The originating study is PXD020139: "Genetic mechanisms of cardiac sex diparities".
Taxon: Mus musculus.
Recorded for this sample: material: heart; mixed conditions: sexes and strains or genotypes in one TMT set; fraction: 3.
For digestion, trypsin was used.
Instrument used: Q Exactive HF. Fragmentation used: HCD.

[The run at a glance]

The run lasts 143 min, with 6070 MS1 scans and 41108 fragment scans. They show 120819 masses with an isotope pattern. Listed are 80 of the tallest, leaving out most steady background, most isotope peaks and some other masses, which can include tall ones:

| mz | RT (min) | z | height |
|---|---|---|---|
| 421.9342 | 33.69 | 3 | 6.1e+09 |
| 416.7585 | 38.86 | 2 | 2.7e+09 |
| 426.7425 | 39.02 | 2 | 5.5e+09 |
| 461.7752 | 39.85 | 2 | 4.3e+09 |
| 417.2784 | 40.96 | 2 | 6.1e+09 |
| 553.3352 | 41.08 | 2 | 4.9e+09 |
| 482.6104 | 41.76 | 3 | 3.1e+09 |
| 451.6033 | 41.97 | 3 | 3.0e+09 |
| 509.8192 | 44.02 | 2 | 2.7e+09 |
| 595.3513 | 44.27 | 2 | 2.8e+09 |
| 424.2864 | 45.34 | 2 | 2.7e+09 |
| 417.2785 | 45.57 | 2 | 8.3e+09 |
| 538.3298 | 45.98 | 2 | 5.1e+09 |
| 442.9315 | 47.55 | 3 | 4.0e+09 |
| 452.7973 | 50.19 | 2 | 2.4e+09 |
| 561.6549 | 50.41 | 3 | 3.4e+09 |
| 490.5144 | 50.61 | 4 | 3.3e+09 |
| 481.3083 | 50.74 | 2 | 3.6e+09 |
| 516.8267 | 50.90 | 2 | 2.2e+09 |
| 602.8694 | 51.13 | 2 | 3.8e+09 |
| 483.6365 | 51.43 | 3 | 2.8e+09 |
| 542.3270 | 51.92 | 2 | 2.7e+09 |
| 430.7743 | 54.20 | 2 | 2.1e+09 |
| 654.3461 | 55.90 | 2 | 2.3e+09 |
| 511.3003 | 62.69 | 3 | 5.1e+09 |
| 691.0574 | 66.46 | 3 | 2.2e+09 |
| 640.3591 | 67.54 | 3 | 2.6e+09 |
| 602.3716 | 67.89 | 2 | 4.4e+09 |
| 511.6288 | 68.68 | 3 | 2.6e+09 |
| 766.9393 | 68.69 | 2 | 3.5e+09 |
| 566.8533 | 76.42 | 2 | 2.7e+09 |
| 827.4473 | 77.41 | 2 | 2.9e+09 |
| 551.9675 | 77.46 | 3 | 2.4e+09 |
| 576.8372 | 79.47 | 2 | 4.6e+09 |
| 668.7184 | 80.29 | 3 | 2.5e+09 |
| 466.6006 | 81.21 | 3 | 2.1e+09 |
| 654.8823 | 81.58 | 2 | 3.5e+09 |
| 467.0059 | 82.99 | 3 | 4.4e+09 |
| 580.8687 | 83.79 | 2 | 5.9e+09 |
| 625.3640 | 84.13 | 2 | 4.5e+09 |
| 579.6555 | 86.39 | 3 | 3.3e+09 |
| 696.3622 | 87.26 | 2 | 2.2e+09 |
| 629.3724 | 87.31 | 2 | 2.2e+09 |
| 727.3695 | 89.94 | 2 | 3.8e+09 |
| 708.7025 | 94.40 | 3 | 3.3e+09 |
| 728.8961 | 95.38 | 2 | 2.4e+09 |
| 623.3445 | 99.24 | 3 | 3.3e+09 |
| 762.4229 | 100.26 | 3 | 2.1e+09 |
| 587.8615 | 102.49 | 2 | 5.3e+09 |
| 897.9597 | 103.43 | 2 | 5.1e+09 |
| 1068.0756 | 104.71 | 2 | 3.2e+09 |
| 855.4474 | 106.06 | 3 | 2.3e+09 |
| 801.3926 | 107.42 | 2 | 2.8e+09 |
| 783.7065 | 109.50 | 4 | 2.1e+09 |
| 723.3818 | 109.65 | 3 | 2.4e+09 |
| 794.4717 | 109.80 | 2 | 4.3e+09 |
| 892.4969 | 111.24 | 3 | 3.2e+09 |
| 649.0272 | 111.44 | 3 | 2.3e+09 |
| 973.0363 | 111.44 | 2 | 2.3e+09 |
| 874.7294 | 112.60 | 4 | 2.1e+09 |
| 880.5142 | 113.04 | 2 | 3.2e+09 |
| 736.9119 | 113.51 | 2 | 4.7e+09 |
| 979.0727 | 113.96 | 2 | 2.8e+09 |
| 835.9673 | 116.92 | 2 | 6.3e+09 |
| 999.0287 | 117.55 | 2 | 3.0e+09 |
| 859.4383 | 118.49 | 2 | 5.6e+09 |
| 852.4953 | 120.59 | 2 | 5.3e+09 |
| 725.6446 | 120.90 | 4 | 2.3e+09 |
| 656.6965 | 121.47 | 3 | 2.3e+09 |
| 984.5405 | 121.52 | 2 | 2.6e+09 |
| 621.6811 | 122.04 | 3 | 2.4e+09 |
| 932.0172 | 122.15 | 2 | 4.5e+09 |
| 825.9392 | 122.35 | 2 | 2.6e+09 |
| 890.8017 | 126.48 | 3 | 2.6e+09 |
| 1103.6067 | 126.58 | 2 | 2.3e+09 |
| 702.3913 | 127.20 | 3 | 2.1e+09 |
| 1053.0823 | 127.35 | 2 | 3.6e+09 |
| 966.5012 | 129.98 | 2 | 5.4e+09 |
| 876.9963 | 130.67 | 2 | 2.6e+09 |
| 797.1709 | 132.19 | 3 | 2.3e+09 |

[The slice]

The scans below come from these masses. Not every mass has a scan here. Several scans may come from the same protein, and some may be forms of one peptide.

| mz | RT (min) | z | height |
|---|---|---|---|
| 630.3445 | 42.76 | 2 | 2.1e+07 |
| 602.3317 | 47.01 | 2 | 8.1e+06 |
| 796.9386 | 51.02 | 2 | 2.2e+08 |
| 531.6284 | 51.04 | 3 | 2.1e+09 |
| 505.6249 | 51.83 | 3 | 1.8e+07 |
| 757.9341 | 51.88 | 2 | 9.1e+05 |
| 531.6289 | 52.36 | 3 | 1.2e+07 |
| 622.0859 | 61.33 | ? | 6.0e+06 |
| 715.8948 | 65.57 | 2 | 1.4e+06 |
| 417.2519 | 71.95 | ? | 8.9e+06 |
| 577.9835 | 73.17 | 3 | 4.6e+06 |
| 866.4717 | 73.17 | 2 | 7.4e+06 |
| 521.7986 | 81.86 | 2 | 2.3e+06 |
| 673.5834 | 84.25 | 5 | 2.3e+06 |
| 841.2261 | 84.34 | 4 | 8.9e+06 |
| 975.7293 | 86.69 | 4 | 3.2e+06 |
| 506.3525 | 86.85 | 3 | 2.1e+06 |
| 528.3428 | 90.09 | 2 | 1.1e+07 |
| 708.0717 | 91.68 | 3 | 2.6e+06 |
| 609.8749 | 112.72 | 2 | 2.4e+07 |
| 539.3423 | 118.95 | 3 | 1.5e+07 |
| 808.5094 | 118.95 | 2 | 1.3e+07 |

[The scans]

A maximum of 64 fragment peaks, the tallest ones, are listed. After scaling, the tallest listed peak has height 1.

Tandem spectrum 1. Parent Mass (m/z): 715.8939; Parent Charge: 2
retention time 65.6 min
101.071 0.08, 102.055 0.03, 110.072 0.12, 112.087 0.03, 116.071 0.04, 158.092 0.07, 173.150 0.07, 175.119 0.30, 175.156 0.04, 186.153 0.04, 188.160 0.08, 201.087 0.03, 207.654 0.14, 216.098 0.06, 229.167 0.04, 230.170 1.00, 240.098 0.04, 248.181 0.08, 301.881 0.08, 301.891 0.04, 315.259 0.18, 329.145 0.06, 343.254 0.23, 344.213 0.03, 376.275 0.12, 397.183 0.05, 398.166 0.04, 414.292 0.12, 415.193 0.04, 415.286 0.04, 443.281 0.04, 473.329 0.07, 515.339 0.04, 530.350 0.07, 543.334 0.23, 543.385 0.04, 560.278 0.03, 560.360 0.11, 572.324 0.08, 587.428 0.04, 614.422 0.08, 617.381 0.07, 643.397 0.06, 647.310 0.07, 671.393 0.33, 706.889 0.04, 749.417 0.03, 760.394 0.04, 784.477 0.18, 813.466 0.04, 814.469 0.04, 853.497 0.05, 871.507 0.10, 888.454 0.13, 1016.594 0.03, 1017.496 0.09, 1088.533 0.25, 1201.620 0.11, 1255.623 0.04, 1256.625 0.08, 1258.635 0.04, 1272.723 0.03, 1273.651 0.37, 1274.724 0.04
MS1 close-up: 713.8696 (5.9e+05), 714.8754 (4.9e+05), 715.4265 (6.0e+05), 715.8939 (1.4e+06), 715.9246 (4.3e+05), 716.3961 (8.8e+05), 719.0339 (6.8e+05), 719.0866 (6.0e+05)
Assigned peaks:
- 230.170: tag ion
- 671.393: b4
- 175.119: y1
- 1088.533: y9
- 543.334: b3
- 343.254: b1
- 784.477: b5
- 315.259: a1
- 888.454: y7
- 414.292: b2
- 871.507: b6
- 1017.496: y8
- 101.071: immonium Q
- 647.310: y5
- 158.092: y1-NH3
- 329.145: internal AEQ
- 643.397: a4
- 853.497: b6-H2O
- 760.394: y6
- 706.889: parent-H2O 2+
- 515.339: a3
- 415.193: y3-NH3
- 102.055: immonium E
- 560.278: y4
- 112.087: immonium R-NH3
Peptide: [TMT6plex]-LAEQLSQQER [firm]
Source protein: Multimerin-1 (Mmrn1, B2RPV6)
Probably co-isolated: [TMT6plex]-GGVELQSGPK[TMT6plex] [z=2] - b2 344.213, y1 376.275, b3 443.281, y2 473.329, y3 530.350, b4 572.324, y4 617.381, b6 813.466

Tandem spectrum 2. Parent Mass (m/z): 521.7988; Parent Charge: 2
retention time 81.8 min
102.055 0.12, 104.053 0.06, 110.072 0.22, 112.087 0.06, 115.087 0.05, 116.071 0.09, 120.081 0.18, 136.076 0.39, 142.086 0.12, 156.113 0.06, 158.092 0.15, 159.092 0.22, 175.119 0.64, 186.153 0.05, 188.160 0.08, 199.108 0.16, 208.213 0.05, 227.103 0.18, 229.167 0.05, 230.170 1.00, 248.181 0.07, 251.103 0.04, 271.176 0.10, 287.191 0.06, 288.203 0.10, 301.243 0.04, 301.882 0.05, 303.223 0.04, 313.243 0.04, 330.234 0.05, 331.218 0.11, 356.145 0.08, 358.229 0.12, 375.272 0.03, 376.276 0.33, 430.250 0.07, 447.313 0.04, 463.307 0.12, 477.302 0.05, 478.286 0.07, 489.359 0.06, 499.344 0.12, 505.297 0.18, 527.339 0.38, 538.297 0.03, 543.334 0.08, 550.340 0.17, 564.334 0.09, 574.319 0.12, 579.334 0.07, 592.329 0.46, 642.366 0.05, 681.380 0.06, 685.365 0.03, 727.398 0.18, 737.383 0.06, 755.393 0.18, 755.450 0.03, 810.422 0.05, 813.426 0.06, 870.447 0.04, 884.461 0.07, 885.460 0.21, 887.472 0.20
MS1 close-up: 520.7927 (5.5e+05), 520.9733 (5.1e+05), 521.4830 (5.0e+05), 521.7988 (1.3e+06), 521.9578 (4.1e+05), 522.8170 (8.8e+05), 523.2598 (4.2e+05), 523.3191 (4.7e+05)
Assigned peaks:
- 230.170: tag ion
- 175.119: y1
- 592.329: b4
- 136.076: immonium Y
- 120.081: immonium F
- 505.297: b3
- 755.393: b5
- 727.398: a5
- 158.092: y1-NH3
- 358.229: b2
- 574.319: b4-H2O
- 288.203: y2
- 271.176: y2-NH3
- 564.334: a4
- 287.191: b1
- 112.087: immonium R-NH3
- 737.383: b5-H2O
- 330.234: a2
- 477.302: a3
- 538.297: y4
- 685.365: y5
Peptide: [TMT6plex]-GAFSYLR [firm]
Source protein: Striated muscle-specific serine/threonine-protein kinase (Speg, Q62407)

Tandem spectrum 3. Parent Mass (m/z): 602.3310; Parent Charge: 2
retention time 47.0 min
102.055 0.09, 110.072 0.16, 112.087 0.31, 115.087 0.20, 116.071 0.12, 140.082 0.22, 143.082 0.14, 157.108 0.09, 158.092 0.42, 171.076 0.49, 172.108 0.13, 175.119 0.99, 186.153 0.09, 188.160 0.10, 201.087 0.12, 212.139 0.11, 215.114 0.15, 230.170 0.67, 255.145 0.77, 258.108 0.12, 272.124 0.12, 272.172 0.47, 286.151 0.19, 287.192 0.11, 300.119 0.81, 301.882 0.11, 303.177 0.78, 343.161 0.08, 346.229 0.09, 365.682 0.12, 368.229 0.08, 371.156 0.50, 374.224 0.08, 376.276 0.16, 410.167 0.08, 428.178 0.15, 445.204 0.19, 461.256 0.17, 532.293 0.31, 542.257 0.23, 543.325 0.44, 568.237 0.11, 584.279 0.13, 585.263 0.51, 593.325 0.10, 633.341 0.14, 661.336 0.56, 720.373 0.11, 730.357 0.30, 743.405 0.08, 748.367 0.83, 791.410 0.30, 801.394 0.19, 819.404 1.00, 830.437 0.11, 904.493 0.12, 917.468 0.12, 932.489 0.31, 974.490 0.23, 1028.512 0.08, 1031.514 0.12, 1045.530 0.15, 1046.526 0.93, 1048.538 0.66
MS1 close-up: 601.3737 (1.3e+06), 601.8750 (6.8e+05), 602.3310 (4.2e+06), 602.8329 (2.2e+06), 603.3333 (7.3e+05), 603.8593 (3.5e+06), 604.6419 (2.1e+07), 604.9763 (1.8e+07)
Assigned peaks:
- 819.404: b7
- 175.119: y1
- 748.367: b6
- 255.145: y2-NH3
- 230.170: tag ion
- 661.336: b5
- 272.172: y2
- 543.325: y5
- 158.092: y1-NH3
- 932.489: b8
- 532.293: b4
- 112.087: immonium R-NH3
- 791.410: a7
- 730.357: b6-H2O
- 801.394: b7-H2O
- 461.256: b3
- 633.341: a5
- 917.468: y9
- 201.087: internal AE
- 904.493: a8
- 830.437: y8
- 287.192: b1
- 720.373: a6
- 593.325: parent-H2O 2+
- 102.055: immonium E
- 157.108: y1-H2O
- 346.229: a2
- 374.224: b2
- 368.229: y3-NH3
- 743.405: y7
Peptide: [TMT6plex]-GSSAESALPR [firm]
Source protein: Striated muscle-specific serine/threonine-protein kinase (Speg, Q62407)

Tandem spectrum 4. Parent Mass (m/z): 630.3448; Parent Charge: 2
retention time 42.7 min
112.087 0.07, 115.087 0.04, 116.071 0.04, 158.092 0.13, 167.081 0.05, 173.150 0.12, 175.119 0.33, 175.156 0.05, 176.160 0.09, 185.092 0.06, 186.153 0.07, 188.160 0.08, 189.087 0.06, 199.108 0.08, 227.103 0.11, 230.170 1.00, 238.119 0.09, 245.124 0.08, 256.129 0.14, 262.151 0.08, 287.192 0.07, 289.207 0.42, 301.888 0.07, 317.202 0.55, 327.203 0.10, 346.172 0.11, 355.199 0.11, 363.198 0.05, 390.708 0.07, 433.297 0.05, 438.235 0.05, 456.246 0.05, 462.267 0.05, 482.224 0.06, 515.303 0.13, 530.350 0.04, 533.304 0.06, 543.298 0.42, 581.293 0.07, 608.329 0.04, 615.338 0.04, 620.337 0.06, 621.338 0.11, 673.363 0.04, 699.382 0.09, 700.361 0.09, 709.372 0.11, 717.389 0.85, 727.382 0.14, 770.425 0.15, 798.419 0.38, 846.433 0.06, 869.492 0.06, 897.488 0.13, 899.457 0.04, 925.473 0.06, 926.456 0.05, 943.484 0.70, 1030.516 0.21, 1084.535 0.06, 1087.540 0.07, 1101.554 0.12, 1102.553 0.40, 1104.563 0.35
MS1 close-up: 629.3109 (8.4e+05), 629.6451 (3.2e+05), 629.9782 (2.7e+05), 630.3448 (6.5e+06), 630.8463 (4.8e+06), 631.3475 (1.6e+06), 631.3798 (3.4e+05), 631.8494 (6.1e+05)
Assigned peaks:
- 230.170: tag ion
- 717.389: y7
- 943.484: y9
- 317.202: b1
- 289.207: a1
- 543.298: b3
- 798.419: b6
- 175.119: y1
- 770.425: a6
- 727.382: b5
- 256.129: internal PSA
- 515.303: a3
- 158.092: y1-NH3
- 897.488: b7
- 227.103: internal PE
- 621.338: parent-H2O 2+
- 709.372: b5-H2O
- 346.172: y3-NH3
- 355.199: internal PSAV
- 238.119: internal PSA-H2O
- 699.382: y7-H2O
- 700.361: y7-NH3
- 245.124: y2-NH3
- 262.151: y2
- 199.108: internal PE-CO
- 112.087: immonium R-NH3
- 581.293: internal PEPSAV
- 533.304: y5
- 185.092: internal PS
- 482.224: internal PEPSA
- 925.473: y9-H2O
- 869.492: a7
- 189.087: internal TS
- 620.337: y6
- 846.433: y8
- 456.246: internal PSAVT
- 363.198: y3
- 462.267: y4
- 167.081: internal PS-H2O
- 926.456: y9-NH3
Peptide: [TMT6plex]-SPEPSAVTSR [firm]
Source protein: Striated muscle-specific serine/threonine-protein kinase (Speg, Q62407)

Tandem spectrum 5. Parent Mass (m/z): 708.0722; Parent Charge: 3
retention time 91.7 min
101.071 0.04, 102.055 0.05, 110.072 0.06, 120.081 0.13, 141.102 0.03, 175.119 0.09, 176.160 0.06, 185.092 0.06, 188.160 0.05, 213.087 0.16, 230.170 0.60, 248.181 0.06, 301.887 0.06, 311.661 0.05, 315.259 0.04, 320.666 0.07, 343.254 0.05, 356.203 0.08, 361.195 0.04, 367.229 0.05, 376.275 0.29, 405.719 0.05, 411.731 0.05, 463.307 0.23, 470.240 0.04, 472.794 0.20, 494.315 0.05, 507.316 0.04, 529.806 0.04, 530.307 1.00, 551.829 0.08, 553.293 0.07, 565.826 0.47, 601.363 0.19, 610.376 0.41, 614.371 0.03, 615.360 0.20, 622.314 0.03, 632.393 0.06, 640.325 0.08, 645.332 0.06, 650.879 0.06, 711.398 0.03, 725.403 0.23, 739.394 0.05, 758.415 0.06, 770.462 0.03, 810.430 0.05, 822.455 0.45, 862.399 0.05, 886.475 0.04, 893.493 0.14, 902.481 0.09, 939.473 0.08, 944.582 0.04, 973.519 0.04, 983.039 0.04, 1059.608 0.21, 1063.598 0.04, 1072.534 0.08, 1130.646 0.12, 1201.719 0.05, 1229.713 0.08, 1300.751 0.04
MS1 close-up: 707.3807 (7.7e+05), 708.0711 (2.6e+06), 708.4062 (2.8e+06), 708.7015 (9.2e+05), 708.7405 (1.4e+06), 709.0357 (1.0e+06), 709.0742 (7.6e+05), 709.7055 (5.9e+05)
Assigned peaks:
- 530.307: b5 2+
- 230.170: tag ion
- 565.826: b6 2+
- 822.455: y5
- 610.376: y3
- 376.275: y1
- 463.307: y2
- 725.403: y4
- 1059.608: b5
- 615.360: b7 2+
- 472.794: b4 2+
- 213.087: internal PD
- 893.493: y6
- 120.081: immonium F
- 1130.646: b6
- 1229.713: b7
- 185.092: internal PD-CO
- 650.879: b8 2+
- 1201.719: a7
- 343.254: b1
- 102.055: immonium E
- 411.731: y5 2+
- 944.582: b4
- 1063.598: y8
- 1300.751: b8
- 315.259: a1
Peptide: [TMT6plex]-IK[TMT6plex]EDDAVAPDFSK[TMT6plex] [firm]
Source protein: Multimerin-1 (Mmrn1, B2RPV6)

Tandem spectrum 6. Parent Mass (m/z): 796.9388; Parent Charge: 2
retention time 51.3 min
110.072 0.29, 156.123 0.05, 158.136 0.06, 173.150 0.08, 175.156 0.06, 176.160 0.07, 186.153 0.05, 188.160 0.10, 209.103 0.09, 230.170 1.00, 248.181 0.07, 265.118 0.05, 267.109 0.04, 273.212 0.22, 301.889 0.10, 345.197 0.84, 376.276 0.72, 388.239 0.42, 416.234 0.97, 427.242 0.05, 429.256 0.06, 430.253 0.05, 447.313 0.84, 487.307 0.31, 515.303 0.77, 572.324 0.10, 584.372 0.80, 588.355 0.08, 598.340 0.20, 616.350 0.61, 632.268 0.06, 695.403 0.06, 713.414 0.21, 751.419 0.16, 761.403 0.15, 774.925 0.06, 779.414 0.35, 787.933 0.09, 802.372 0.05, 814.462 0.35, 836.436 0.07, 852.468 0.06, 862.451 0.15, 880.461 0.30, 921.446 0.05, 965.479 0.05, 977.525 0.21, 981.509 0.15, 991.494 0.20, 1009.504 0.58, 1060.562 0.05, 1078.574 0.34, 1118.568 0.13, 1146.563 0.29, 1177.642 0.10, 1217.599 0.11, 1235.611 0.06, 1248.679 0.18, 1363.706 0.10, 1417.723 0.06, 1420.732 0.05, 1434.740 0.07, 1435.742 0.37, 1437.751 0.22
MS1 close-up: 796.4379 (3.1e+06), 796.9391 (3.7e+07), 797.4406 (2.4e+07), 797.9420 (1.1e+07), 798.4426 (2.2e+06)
Assigned peaks:
- 230.170: tag ion
- 416.234: b2
- 345.197: b1
- 447.313: y2
- 584.372: y3
- 515.303: b3
- 376.276: y1
- 616.350: b4
- 1009.504: b7
- 388.239: a2
- 814.462: y5
- 779.414: b5
- 1078.574: y7
- 487.307: a3
- 880.461: b6
- 1146.563: b8
- 110.072: immonium H
- 713.414: y4
- 977.525: y6
- 598.340: b4-H2O
- 991.494: b7-H2O
- 1248.679: y9
- 751.419: a5
- 862.451: b6-H2O
- 761.403: b5-H2O
- 981.509: a7
- 1118.568: a8
- 1217.599: b9
- 1177.642: y8
- 787.933: parent-H2O 2+
- 209.103: internal HA
- 588.355: a4
- 695.403: y4-H2O
- 852.468: a6
- 1060.562: y7-H2O
- 265.118: internal TY
- 267.109: internal EH
Peptide: [TMT6plex]-DAVTYTEHAK[TMT6plex] [firm]
Source protein: Histone H4 (H4c1, P62806)

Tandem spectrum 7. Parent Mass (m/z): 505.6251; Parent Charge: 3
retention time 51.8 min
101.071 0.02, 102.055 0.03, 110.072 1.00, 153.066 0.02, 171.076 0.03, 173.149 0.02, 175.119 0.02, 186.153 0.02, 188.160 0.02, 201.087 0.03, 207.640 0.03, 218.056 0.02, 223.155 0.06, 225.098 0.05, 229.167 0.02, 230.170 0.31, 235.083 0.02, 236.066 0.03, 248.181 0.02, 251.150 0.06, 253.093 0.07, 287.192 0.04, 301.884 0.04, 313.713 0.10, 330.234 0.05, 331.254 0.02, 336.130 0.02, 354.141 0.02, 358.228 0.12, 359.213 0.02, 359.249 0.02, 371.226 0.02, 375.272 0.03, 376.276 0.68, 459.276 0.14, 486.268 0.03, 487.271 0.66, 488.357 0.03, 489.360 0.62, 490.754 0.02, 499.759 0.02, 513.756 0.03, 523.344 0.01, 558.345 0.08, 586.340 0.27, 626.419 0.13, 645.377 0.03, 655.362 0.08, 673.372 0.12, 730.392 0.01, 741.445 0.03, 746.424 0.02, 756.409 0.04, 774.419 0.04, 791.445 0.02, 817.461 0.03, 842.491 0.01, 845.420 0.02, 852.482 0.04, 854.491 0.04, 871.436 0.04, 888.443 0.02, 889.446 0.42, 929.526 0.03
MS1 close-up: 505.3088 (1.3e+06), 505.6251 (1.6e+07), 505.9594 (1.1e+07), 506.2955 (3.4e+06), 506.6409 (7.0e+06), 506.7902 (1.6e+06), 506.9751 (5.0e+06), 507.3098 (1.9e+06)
Assigned peaks:
- 110.072: immonium H
- 376.276: y1
- 487.271: b3
- 489.360: y2
- 889.446: b7
- 230.170: tag ion
- 586.340: b4
- 459.276: a3
- 626.419: y3
- 358.228: b2
- 673.372: b5
- 313.713: y3 2+
- 655.362: b5-H2O
- 558.345: a4
- 253.093: internal DH
- 223.155: internal HL-CO
- 251.150: internal HL
- 225.098: internal DH-CO
- 330.234: a2
- 287.192: b1
- 774.419: b6
- 871.436: b7-H2O
- 756.409: b6-H2O
- 929.526: y6
- 741.445: y4
- 513.756: b8 2+
- 102.055: immonium E
- 645.377: a5
- 201.087: internal AE
- 746.424: a6
- 354.141: internal TDH
- 359.249: y1-NH3
- 371.226: y4 2+
- 336.130: internal TDH-H2O
- 842.491: y5
Peptide: [TMT6plex]-GAEVSTDHLK[TMT6plex] [firm]
Source protein: Striated muscle-specific serine/threonine-protein kinase (Speg, Q62407)

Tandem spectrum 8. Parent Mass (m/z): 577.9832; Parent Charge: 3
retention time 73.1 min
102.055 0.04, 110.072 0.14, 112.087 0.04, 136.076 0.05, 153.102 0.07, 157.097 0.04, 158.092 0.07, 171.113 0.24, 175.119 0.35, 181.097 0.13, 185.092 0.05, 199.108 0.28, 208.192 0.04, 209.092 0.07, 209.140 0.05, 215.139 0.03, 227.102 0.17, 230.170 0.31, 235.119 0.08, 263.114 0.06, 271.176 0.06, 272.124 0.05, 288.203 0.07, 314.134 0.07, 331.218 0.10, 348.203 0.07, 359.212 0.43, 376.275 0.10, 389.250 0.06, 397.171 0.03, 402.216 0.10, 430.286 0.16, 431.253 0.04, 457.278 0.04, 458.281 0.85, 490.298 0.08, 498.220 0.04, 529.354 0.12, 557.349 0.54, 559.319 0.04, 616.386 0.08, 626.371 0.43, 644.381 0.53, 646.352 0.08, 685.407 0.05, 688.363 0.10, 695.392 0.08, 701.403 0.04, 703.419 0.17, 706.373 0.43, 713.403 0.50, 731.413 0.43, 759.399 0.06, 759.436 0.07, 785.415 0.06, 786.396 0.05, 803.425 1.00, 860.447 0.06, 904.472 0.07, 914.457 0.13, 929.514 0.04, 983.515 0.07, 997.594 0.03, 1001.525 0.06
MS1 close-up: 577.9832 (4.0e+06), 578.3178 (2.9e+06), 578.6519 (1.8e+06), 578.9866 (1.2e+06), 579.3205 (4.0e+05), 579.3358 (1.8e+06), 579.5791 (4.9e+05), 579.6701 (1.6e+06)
Assigned peaks:
- 803.425: y7
- 458.281: b2
- 557.349: b3
- 644.381: b4
- 713.403: b5-H2O
- 626.371: b4-H2O
- 706.373: y6
- 731.413: b5
- 359.212: b1
- 175.119: y1
- 230.170: tag ion
- 199.108: internal PT
- 171.113: internal PT-CO
- 227.102: internal PE
- 703.419: a5
- 430.286: a2
- 181.097: internal PT-H2O
- 529.354: a3
- 688.363: y6-H2O
- 331.218: a1
- 402.216: y7 2+
- 490.298: y4
- 616.386: a4
- 904.472: y8
- 288.203: y2
- 314.134: internal PES
- 158.092: y1-NH3
- 983.515: y9-H2O
- 209.092: internal PE-H2O
- 785.415: y7-H2O
- 271.176: y2-NH3
- 389.250: y3
- 1001.525: y9
- 786.396: y7-NH3
- 272.124: internal SSP
- 185.092: internal SP
- 102.055: immonium E
- 157.097: internal SP-CO
- 112.087: immonium R-NH3
- 929.514: b7
- 559.319: y5-H2O
- 215.139: internal TL
Peptide: [TMT6plex]-EVVSSPTPESTTLR [firm]
Source protein: Striated muscle-specific serine/threonine-protein kinase (Speg, Q62407)

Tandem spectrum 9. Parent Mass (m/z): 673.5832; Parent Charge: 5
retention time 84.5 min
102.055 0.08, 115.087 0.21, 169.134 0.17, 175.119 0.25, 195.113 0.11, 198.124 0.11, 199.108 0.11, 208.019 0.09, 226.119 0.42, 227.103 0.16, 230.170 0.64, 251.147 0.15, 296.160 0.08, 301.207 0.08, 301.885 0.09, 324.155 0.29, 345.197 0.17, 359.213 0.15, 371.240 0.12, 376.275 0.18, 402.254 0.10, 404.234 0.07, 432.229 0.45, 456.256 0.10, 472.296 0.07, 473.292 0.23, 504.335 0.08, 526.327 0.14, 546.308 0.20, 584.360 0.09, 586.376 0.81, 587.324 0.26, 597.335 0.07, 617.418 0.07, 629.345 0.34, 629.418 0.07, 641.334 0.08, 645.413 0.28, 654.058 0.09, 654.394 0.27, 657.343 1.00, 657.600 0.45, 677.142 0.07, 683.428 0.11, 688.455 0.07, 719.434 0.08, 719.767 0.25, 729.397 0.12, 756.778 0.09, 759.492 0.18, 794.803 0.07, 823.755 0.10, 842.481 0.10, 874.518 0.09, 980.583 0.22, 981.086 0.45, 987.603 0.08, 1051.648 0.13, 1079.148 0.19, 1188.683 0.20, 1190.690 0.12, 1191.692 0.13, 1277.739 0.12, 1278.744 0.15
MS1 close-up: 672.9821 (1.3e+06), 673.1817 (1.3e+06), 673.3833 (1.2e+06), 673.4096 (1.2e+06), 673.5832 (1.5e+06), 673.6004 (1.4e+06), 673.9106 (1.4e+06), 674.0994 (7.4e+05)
Assigned peaks:
- 657.343: b4
- 586.376: internal EK[TMT6plex]V
- 230.170: tag ion
- 432.229: b2
- 981.086: y13 2+ isotope
- 629.345: a4
- 324.155: internal PPE
- 654.394: y13 3+ isotope
- 175.119: y1
- 719.767: y15 3+ isotope
- 980.583: y13 2+
- 345.197: b1
- 1278.744: y9 isotope
- 526.327: y7 2+
- 1051.648: y7
- 1277.739: y9
- 371.240: y3
- 683.428: internal VPEK[TMT6plex]
- 654.058: y13 3+
- 584.360: internal PEK[TMT6plex]
- 719.434: y15 3+
- 102.055: immonium E
- 597.335: y5
- 404.234: a2
Peptide: [TMT6plex]-DSPQPPEPQPVPEK[TMT6plex]VPEPK[TMT6plex]PEPVR via the M+3 peak [fair]; else [TMT6plex]-DSPQPPEPQ[Deamidated]PVPEK[TMT6plex]VPEPK[TMT6plex]PEPVR via the M+2 peak [speculative]
Source protein: Striated muscle-specific serine/threonine-protein kinase (Speg, Q62407)

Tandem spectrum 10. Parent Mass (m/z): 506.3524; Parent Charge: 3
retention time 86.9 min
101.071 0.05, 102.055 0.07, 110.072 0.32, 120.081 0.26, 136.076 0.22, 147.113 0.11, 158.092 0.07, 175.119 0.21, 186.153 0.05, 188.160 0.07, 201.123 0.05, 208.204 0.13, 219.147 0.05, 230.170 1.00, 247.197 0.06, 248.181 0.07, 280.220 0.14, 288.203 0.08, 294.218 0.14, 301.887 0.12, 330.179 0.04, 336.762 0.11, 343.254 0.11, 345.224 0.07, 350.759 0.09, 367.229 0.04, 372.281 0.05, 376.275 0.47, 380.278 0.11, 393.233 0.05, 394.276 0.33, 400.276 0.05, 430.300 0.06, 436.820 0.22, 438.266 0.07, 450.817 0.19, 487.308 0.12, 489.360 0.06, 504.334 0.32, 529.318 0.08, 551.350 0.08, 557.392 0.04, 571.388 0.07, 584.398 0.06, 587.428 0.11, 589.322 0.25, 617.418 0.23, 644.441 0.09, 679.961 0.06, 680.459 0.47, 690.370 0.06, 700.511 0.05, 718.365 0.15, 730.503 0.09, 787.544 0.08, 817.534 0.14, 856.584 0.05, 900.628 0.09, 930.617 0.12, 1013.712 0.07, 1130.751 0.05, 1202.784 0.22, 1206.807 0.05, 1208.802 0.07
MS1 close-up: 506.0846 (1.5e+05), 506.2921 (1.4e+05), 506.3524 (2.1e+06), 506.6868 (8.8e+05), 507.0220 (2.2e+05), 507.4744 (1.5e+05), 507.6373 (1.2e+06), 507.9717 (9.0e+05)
Assigned peaks:
- 230.170: tag ion
- 376.275: y1
- 394.276: b3 2+
- 504.334: y2
- 617.418: y3
- 450.817: b4 2+
- 294.218: b1 2+
- 817.534: y5
- 487.308: y2-NH3
- 930.617: y6
- 587.428: b1
- 730.503: y4
- 900.628: b4
- 350.759: b2 2+
- 787.544: b3
- 1013.712: b5
- 571.388: b6 2+
- 101.071: immonium Q
- 700.511: b2
Peptide: [TMT6plex]-K[TMT6plex]LSLLQK[TMT6plex] [firm]
Source protein: Multimerin-1 (Mmrn1, B2RPV6) (or a close relative)

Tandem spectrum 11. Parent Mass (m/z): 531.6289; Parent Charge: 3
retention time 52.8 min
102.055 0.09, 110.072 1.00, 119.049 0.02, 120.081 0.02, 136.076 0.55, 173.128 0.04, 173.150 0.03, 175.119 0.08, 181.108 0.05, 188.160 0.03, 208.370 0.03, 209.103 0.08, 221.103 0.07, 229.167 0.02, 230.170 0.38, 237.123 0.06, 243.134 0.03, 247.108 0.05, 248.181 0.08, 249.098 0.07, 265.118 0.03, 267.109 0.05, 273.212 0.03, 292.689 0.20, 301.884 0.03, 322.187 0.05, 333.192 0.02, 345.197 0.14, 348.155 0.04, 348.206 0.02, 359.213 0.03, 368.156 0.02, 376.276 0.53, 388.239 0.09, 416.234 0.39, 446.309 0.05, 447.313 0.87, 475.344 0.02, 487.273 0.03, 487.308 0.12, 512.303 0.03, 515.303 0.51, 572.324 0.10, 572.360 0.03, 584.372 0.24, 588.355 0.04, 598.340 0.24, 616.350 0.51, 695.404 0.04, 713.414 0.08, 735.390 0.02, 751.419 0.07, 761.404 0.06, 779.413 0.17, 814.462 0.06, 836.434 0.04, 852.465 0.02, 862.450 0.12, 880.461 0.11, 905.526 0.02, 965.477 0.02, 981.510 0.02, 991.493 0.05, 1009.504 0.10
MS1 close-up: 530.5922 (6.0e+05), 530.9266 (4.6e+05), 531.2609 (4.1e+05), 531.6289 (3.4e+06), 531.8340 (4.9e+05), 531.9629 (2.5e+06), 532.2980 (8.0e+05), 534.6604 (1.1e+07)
Same neutral mass as scan 6, at another charge, but 2 min later. The peaks in common include that scan's b5, b6, b7, y1, y2, y3, y4 and y5.
Assigned peaks:
- 110.072: immonium H
- 447.313: y2
- 136.076: immonium Y
- 376.276: y1
- 616.350: b4
- 515.303: b3
- 416.234: b2
- 230.170: tag ion
- 598.340: b4-H2O
- 584.372: y3
- 292.689: y3 2+
- 779.413: b5
- 345.197: b1
- 862.450: b6-H2O
- 487.308: a3
- 880.461: b6
- 1009.504: b7
- 388.239: a2
- 102.055: immonium E
- 713.414: y4
- 209.103: internal HA
- 751.419: a5
- 249.098: internal EH-H2O
- 237.123: internal TY-CO
- 761.404: b5-H2O
- 814.462: y5
- 267.109: internal EH
- 991.493: b7-H2O
- 181.108: internal HA-CO
- 247.108: internal TY-H2O
- 588.355: a4
- 695.404: y4-H2O
- 265.118: internal TY
- 348.206: y4-H2O 2+
- 981.510: a7
- 368.156: internal TEH
- 852.465: a6
Peptide: [TMT6plex]-DAVTYTEHAK[TMT6plex] [firm]
Source protein: Histone H4 (H4c1, P62806)

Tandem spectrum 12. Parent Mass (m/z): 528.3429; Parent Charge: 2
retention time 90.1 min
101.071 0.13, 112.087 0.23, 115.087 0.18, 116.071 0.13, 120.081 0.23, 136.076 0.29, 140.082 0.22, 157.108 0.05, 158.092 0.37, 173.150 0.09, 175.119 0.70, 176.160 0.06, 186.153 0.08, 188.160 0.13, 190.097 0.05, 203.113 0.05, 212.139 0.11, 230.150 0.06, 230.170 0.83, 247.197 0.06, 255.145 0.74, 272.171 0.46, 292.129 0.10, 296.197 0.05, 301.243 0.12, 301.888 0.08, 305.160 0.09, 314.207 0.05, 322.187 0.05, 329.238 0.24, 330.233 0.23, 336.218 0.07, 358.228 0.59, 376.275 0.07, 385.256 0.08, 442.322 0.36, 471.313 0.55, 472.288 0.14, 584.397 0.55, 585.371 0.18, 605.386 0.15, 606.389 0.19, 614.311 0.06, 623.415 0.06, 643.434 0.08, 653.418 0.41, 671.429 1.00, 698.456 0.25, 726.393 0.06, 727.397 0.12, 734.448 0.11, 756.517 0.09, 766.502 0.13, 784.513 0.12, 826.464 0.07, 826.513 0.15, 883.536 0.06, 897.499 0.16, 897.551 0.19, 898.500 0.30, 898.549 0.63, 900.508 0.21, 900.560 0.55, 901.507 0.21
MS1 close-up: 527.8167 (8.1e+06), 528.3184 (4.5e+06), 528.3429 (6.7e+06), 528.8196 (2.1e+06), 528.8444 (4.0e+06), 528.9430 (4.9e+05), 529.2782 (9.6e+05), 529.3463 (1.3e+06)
Assigned peaks:
- 671.429: b4
- 230.170: tag ion
- 255.145: y2-NH3
- 175.119: y1
- 358.228: b1
- 471.313: b2
- 584.397: b3
- 272.171: y2
- 653.418: b4-H2O
- 158.092: y1-NH3
- 698.456: y6
- 330.233: a1
- 112.087: immonium R-NH3
- 585.371: y5
- 472.288: y4
- 766.502: b5-H2O
- 101.071: immonium Q
- 784.513: b5
- 756.517: a5
- 385.256: y3
- 643.434: a4
- 296.197: internal LLS-H2O
- 314.207: internal LLS
- 157.108: y1-H2O
Peptide: [TMT6plex]-QLLSIPR [firm]
Source protein: Striated muscle-specific serine/threonine-protein kinase (Speg, Q62407) (or a close relative)

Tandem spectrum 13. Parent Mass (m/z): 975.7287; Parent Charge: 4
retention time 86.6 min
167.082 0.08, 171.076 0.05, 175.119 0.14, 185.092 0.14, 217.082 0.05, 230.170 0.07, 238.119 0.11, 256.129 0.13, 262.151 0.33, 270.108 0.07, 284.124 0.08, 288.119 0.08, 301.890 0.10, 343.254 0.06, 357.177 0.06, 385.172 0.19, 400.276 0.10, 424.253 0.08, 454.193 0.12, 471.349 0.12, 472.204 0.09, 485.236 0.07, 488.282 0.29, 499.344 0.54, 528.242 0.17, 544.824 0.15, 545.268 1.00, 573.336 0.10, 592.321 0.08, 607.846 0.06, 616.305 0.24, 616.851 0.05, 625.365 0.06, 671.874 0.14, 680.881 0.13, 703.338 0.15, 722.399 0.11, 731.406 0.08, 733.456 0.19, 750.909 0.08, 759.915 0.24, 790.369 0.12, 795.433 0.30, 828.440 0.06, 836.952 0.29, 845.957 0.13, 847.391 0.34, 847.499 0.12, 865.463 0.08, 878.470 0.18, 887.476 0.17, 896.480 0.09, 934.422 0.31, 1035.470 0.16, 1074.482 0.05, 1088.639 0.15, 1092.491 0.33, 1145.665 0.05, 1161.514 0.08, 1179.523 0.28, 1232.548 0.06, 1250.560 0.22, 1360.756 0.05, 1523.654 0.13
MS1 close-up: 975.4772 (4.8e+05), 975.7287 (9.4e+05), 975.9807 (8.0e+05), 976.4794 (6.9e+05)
Assigned peaks:
- 545.268: y5
- 499.344: b3
- 847.391: y9
- 262.151: y2
- 1092.491: y12
- 934.422: y10
- 795.433: b14 2+
- 836.952: b15-H2O 2+
- 488.282: b7 2+
- 1179.523: y13
- 759.915: b13 2+
- 616.305: y6
- 1250.560: y14
- 733.456: b5
- 385.172: internal PSAE
- 528.242: y5-NH3
- 887.476: b16-H2O 2+
- 1035.470: y11
- 703.338: y7
- 544.824: b8 2+
- 1088.639: b8
- 185.092: internal PS
- 175.119: y1
- 671.874: b11-H2O 2+
- 845.957: b15 2+
- 1523.654: y17
- 256.129: internal PSA
- 680.881: b11 2+
- 790.369: y8
- 471.349: a3
- 847.499: b6
- 238.119: internal PSA-H2O
- 722.399: b12-H2O 2+
- 400.276: b2
- 573.336: b9 2+
- 896.480: b16 2+
- 472.204: internal PSAES
- 284.124: internal PGE
- 750.909: b13-H2O 2+
- 288.119: internal SAE
- 1161.514: y13-H2O
- 424.253: b6 2+
- 731.406: b12 2+
- 167.082: internal PS-H2O
- 230.170: tag ion
- 270.108: internal SAE-H2O
- 357.177: internal TPSA
- 343.254: b1
- 607.846: b10-H2O 2+
- 1232.548: y14-H2O
- 1074.482: y12-H2O
- 1360.756: b11
- 217.082: internal ES
- 616.851: b10 2+
- 1145.665: b9
Peptide: [TMT6plex]-LGVPHNQLGSQTGATTPSAESLGSEASGTSGSSAPGESR via the M+1 peak [firm]
Source protein: Striated muscle-specific serine/threonine-protein kinase (Speg, Q62407)

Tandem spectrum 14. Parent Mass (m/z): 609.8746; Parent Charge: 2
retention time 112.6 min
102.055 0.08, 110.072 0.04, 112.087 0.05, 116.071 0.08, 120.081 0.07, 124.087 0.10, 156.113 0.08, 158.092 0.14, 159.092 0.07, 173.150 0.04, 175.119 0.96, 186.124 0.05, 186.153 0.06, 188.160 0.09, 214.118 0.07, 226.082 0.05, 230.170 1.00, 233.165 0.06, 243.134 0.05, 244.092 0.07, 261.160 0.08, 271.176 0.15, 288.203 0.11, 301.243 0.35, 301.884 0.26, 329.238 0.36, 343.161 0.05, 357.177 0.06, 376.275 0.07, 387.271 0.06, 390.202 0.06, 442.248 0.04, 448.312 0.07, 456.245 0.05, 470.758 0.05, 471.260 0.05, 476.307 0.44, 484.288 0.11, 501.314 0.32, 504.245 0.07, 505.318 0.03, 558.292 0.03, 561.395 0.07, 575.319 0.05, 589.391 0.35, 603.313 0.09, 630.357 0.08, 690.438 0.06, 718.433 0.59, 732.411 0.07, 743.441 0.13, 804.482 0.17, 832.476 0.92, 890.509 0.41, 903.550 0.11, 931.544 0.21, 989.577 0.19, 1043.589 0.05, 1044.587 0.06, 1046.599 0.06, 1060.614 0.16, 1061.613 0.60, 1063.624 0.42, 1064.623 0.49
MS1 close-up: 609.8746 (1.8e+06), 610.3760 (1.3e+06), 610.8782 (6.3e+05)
Assigned peaks:
- 230.170: tag ion
- 175.119: y1
- 832.476: b5
- 718.433: b4
- 476.307: b2
- 890.509: y7
- 329.238: b1
- 301.243: a1
- 589.391: b3
- 501.314: y4
- 931.544: b6
- 804.482: a5
- 271.176: y2-NH3
- 158.092: y1-NH3
- 743.441: y6
- 903.550: a6
- 484.288: y4-NH3
- 288.203: y2
- 630.357: y5
- 261.160: internal FL
- 102.055: immonium E
- 561.395: a3
- 120.081: immonium F
- 504.245: internal FLEN
- 214.118: internal NV
- 448.312: a2
- 244.092: internal EN
- 233.165: internal FL-CO
- 690.438: a4
- 387.271: y3
- 357.177: internal LEN
- 390.202: internal FLE
- 112.087: immonium R-NH3
- 243.134: internal LE
- 186.124: internal NV-CO
- 456.245: internal LENV
- 226.082: internal EN-H2O
- 343.161: internal ENV
Peptide: [TMT6plex]-VFLENVIR [firm]
Source protein: Histone H4 (H4c1, P62806)

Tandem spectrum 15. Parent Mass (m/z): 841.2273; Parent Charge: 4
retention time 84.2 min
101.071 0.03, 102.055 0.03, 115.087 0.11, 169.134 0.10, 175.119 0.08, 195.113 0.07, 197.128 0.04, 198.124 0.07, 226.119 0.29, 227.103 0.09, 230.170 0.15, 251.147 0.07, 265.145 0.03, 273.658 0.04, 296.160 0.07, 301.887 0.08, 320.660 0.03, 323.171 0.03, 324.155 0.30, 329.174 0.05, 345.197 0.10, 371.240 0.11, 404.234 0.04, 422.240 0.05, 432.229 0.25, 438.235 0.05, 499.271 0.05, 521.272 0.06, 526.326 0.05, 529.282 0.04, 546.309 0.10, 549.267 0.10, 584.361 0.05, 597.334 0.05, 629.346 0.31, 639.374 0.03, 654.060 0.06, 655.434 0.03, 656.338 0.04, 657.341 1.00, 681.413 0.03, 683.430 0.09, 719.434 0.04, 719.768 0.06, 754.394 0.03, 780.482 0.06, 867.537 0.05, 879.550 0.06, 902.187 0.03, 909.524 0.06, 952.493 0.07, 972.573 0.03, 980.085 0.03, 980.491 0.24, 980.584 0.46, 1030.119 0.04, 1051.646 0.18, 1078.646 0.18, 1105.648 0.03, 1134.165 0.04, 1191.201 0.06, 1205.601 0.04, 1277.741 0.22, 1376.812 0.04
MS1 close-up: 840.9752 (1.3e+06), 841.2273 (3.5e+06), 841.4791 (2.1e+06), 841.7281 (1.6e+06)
Assigned peaks:
- 657.341: b4
- 980.584: y13 2+
- 629.346: a4
- 324.155: internal PPE
- 226.119: internal PQ
- 432.229: b2
- 980.491: b7
- 1277.741: y9
- 1051.646: y7
- 1078.646: y15 2+
- 230.170: tag ion
- 371.240: y3
- 169.134: internal PV-CO
- 549.267: internal PQPPE
- 345.197: b1
- 227.103: internal PE
- 683.430: internal VPEK[TMT6plex]
- 175.119: y1
- 952.493: a7
- 195.113: internal PP
- 198.124: internal PQ-CO
- 719.768: y15 3+ isotope
- 780.482: internal PVPEK[TMT6plex]
- 1191.201: y17 2+
- 654.060: y13 3+
- 909.524: internal PEK[TMT6plex]VPE
- 879.550: internal PVPEK[TMT6plex]V
- 597.334: y5
- 422.240: internal PQPV
- 867.537: y11 2+
- 584.361: internal PEK[TMT6plex]
- 526.326: y7 2+
- 1376.812: y10
- 719.434: y15 3+
- 1134.165: y16-NH3 2+
- 1205.601: b9
- 529.282: b3
- 197.128: internal PV
- 404.234: a2
- 1030.119: y14 2+
- 639.374: y9 2+
- 323.171: internal PQP
- 902.187: y20 3+
- 102.055: immonium E
- 681.413: internal PEPK[TMT6plex]
- 754.394: b5
- 101.071: immonium Q
Peptide: [TMT6plex]-DSPQPPEPQPVPEK[TMT6plex]VPEPK[TMT6plex]PEPVR via the M+1 peak [firm]
Source protein: Striated muscle-specific serine/threonine-protein kinase (Speg, Q62407)

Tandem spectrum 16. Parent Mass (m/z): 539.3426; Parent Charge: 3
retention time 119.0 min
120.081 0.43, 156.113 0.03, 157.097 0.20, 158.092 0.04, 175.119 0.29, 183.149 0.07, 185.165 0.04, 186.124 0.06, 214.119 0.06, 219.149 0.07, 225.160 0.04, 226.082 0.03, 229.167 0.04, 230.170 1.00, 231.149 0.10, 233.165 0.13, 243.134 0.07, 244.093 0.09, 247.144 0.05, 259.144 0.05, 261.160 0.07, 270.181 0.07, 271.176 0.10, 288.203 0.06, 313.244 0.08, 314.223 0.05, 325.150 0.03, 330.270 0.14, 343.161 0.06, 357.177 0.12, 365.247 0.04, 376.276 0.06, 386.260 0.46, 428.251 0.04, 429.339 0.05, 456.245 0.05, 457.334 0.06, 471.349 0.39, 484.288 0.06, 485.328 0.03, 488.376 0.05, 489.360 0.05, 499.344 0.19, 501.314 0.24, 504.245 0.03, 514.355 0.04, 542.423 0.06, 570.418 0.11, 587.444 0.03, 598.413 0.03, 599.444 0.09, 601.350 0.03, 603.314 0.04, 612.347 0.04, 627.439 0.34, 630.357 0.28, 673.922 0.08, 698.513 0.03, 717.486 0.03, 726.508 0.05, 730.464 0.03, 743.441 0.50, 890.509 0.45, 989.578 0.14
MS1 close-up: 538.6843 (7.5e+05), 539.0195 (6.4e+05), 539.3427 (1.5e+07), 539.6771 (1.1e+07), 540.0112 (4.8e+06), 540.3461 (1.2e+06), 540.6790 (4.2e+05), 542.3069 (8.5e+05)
Relative to scan 14, the neutral mass is about 397.27 Da heavier. Shared peaks include scan 14's y1, y2, y4, y5, y6 and y7. Shifted by that mass: that scan's b1 to 726.508 (b5 here).
Assigned peaks:
- 230.170: tag ion
- 743.441: y6
- 890.509: y7
- 120.081: immonium F
- 471.349: internal LK[TMT6plex]
- 627.439: b4
- 175.119: y1
- 630.357: y5
- 501.314: y4
- 157.097: b2
- 989.578: y8
- 233.165: internal FL-CO
- 357.177: internal LEN
- 570.418: internal VLK[TMT6plex]
- 271.176: y2-NH3
- 244.093: internal EN
- 599.444: a4
- 673.922: y9 2+
- 261.160: internal FL
- 219.149: internal VF-CO
- 243.134: internal LE
- 270.181: b3
- 484.288: y4-NH3
- 343.161: internal ENV
- 457.334: internal K[TMT6plex]V
- 288.203: y2
- 186.124: internal NV-CO
- 214.119: internal NV
- 429.339: internal K[TMT6plex]V-CO
- 726.508: b5
- 456.245: internal LENV
- 247.144: internal VF
- 314.223: b4 2+
- 158.092: y1-NH3
- 612.347: y5-H2O
- 504.245: internal FLEN
- 730.464: y10 2+
- 325.150: internal ENV-H2O
- 226.082: internal EN-H2O
- 698.513: a5
- 717.486: internal LK[TMT6plex]VF
Peptide: GVLK[TMT6plex]VFLENVIR [firm]
Source protein: Histone H4 (H4c1, P62806)

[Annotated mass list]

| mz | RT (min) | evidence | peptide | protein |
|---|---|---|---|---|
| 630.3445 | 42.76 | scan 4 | [TMT6plex]-SPEPSAVTSR | Speg |
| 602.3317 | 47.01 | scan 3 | [TMT6plex]-GSSAESALPR | Speg |
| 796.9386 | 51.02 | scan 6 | [TMT6plex]-DAVTYTEHAK[TMT6plex] | H4c1 |
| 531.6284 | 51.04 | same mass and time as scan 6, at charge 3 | [TMT6plex]-DAVTYTEHAK[TMT6plex] | H4c1 |
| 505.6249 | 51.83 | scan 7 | [TMT6plex]-GAEVSTDHLK[TMT6plex] | Speg |
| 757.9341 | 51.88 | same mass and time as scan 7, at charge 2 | [TMT6plex]-GAEVSTDHLK[TMT6plex] | Speg |
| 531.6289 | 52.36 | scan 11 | [TMT6plex]-DAVTYTEHAK[TMT6plex] | H4c1 |
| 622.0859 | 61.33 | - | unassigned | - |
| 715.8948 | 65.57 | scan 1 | [TMT6plex]-LAEQLSQQER | Mmrn1 |
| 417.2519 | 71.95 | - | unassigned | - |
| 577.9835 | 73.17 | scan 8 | [TMT6plex]-EVVSSPTPESTTLR | Speg |
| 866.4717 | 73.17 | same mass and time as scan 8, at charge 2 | [TMT6plex]-EVVSSPTPESTTLR | Speg |
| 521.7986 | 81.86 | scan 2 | [TMT6plex]-GAFSYLR | Speg |
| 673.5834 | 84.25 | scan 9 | [TMT6plex]-DSPQPPEPQPVPEK[TMT6plex]VPEPK[TMT6plex]PEPVR via the M+3 peak (uncertain) | Speg |
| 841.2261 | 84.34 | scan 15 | [TMT6plex]-DSPQPPEPQPVPEK[TMT6plex]VPEPK[TMT6plex]PEPVR via the M+1 peak | Speg |
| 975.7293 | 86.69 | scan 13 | [TMT6plex]-LGVPHNQLGSQTGATTPSAESLGSEASGTSGSSAPGESR via the M+1 peak | Speg |
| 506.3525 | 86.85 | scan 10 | [TMT6plex]-K[TMT6plex]LSLLQK[TMT6plex] | Mmrn1 (or a close relative) |
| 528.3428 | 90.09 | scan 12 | [TMT6plex]-QLLSIPR | Speg (or a close relative) |
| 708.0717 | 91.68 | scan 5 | [TMT6plex]-IK[TMT6plex]EDDAVAPDFSK[TMT6plex] | Mmrn1 |
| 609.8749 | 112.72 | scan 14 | [TMT6plex]-VFLENVIR | H4c1 |
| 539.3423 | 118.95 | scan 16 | GVLK[TMT6plex]VFLENVIR | H4c1 |
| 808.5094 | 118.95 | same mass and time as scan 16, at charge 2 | GVLK[TMT6plex]VFLENVIR | H4c1 |

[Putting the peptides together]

- Scans 1, 5 and 10: 3 peptides of Multimerin-1 (Mmrn1, B2RPV6). These scans cover residues 308-324 and 1062-1074 of its 1210 residues. 1 of the peptides could also come from a close relative.
- Scans 2, 3, 4, 7, 8, 9, 12, 13 and 15: 8 peptides of Striated muscle-specific serine/threonine-protein kinase (Speg, Q62407). These scans cover residues 1615-1621, 1865-1874, 2018-2027, 2196-2229, 2507-2545, 2643-2649 and 2940-2953 of its 3262 residues. 1 of the peptides could also come from a close relative.
- Scans 6, 11, 14 and 16: 3 peptides of Histone H4 (H4c1, P62806). These scans cover residues 57-78 of its 103 residues.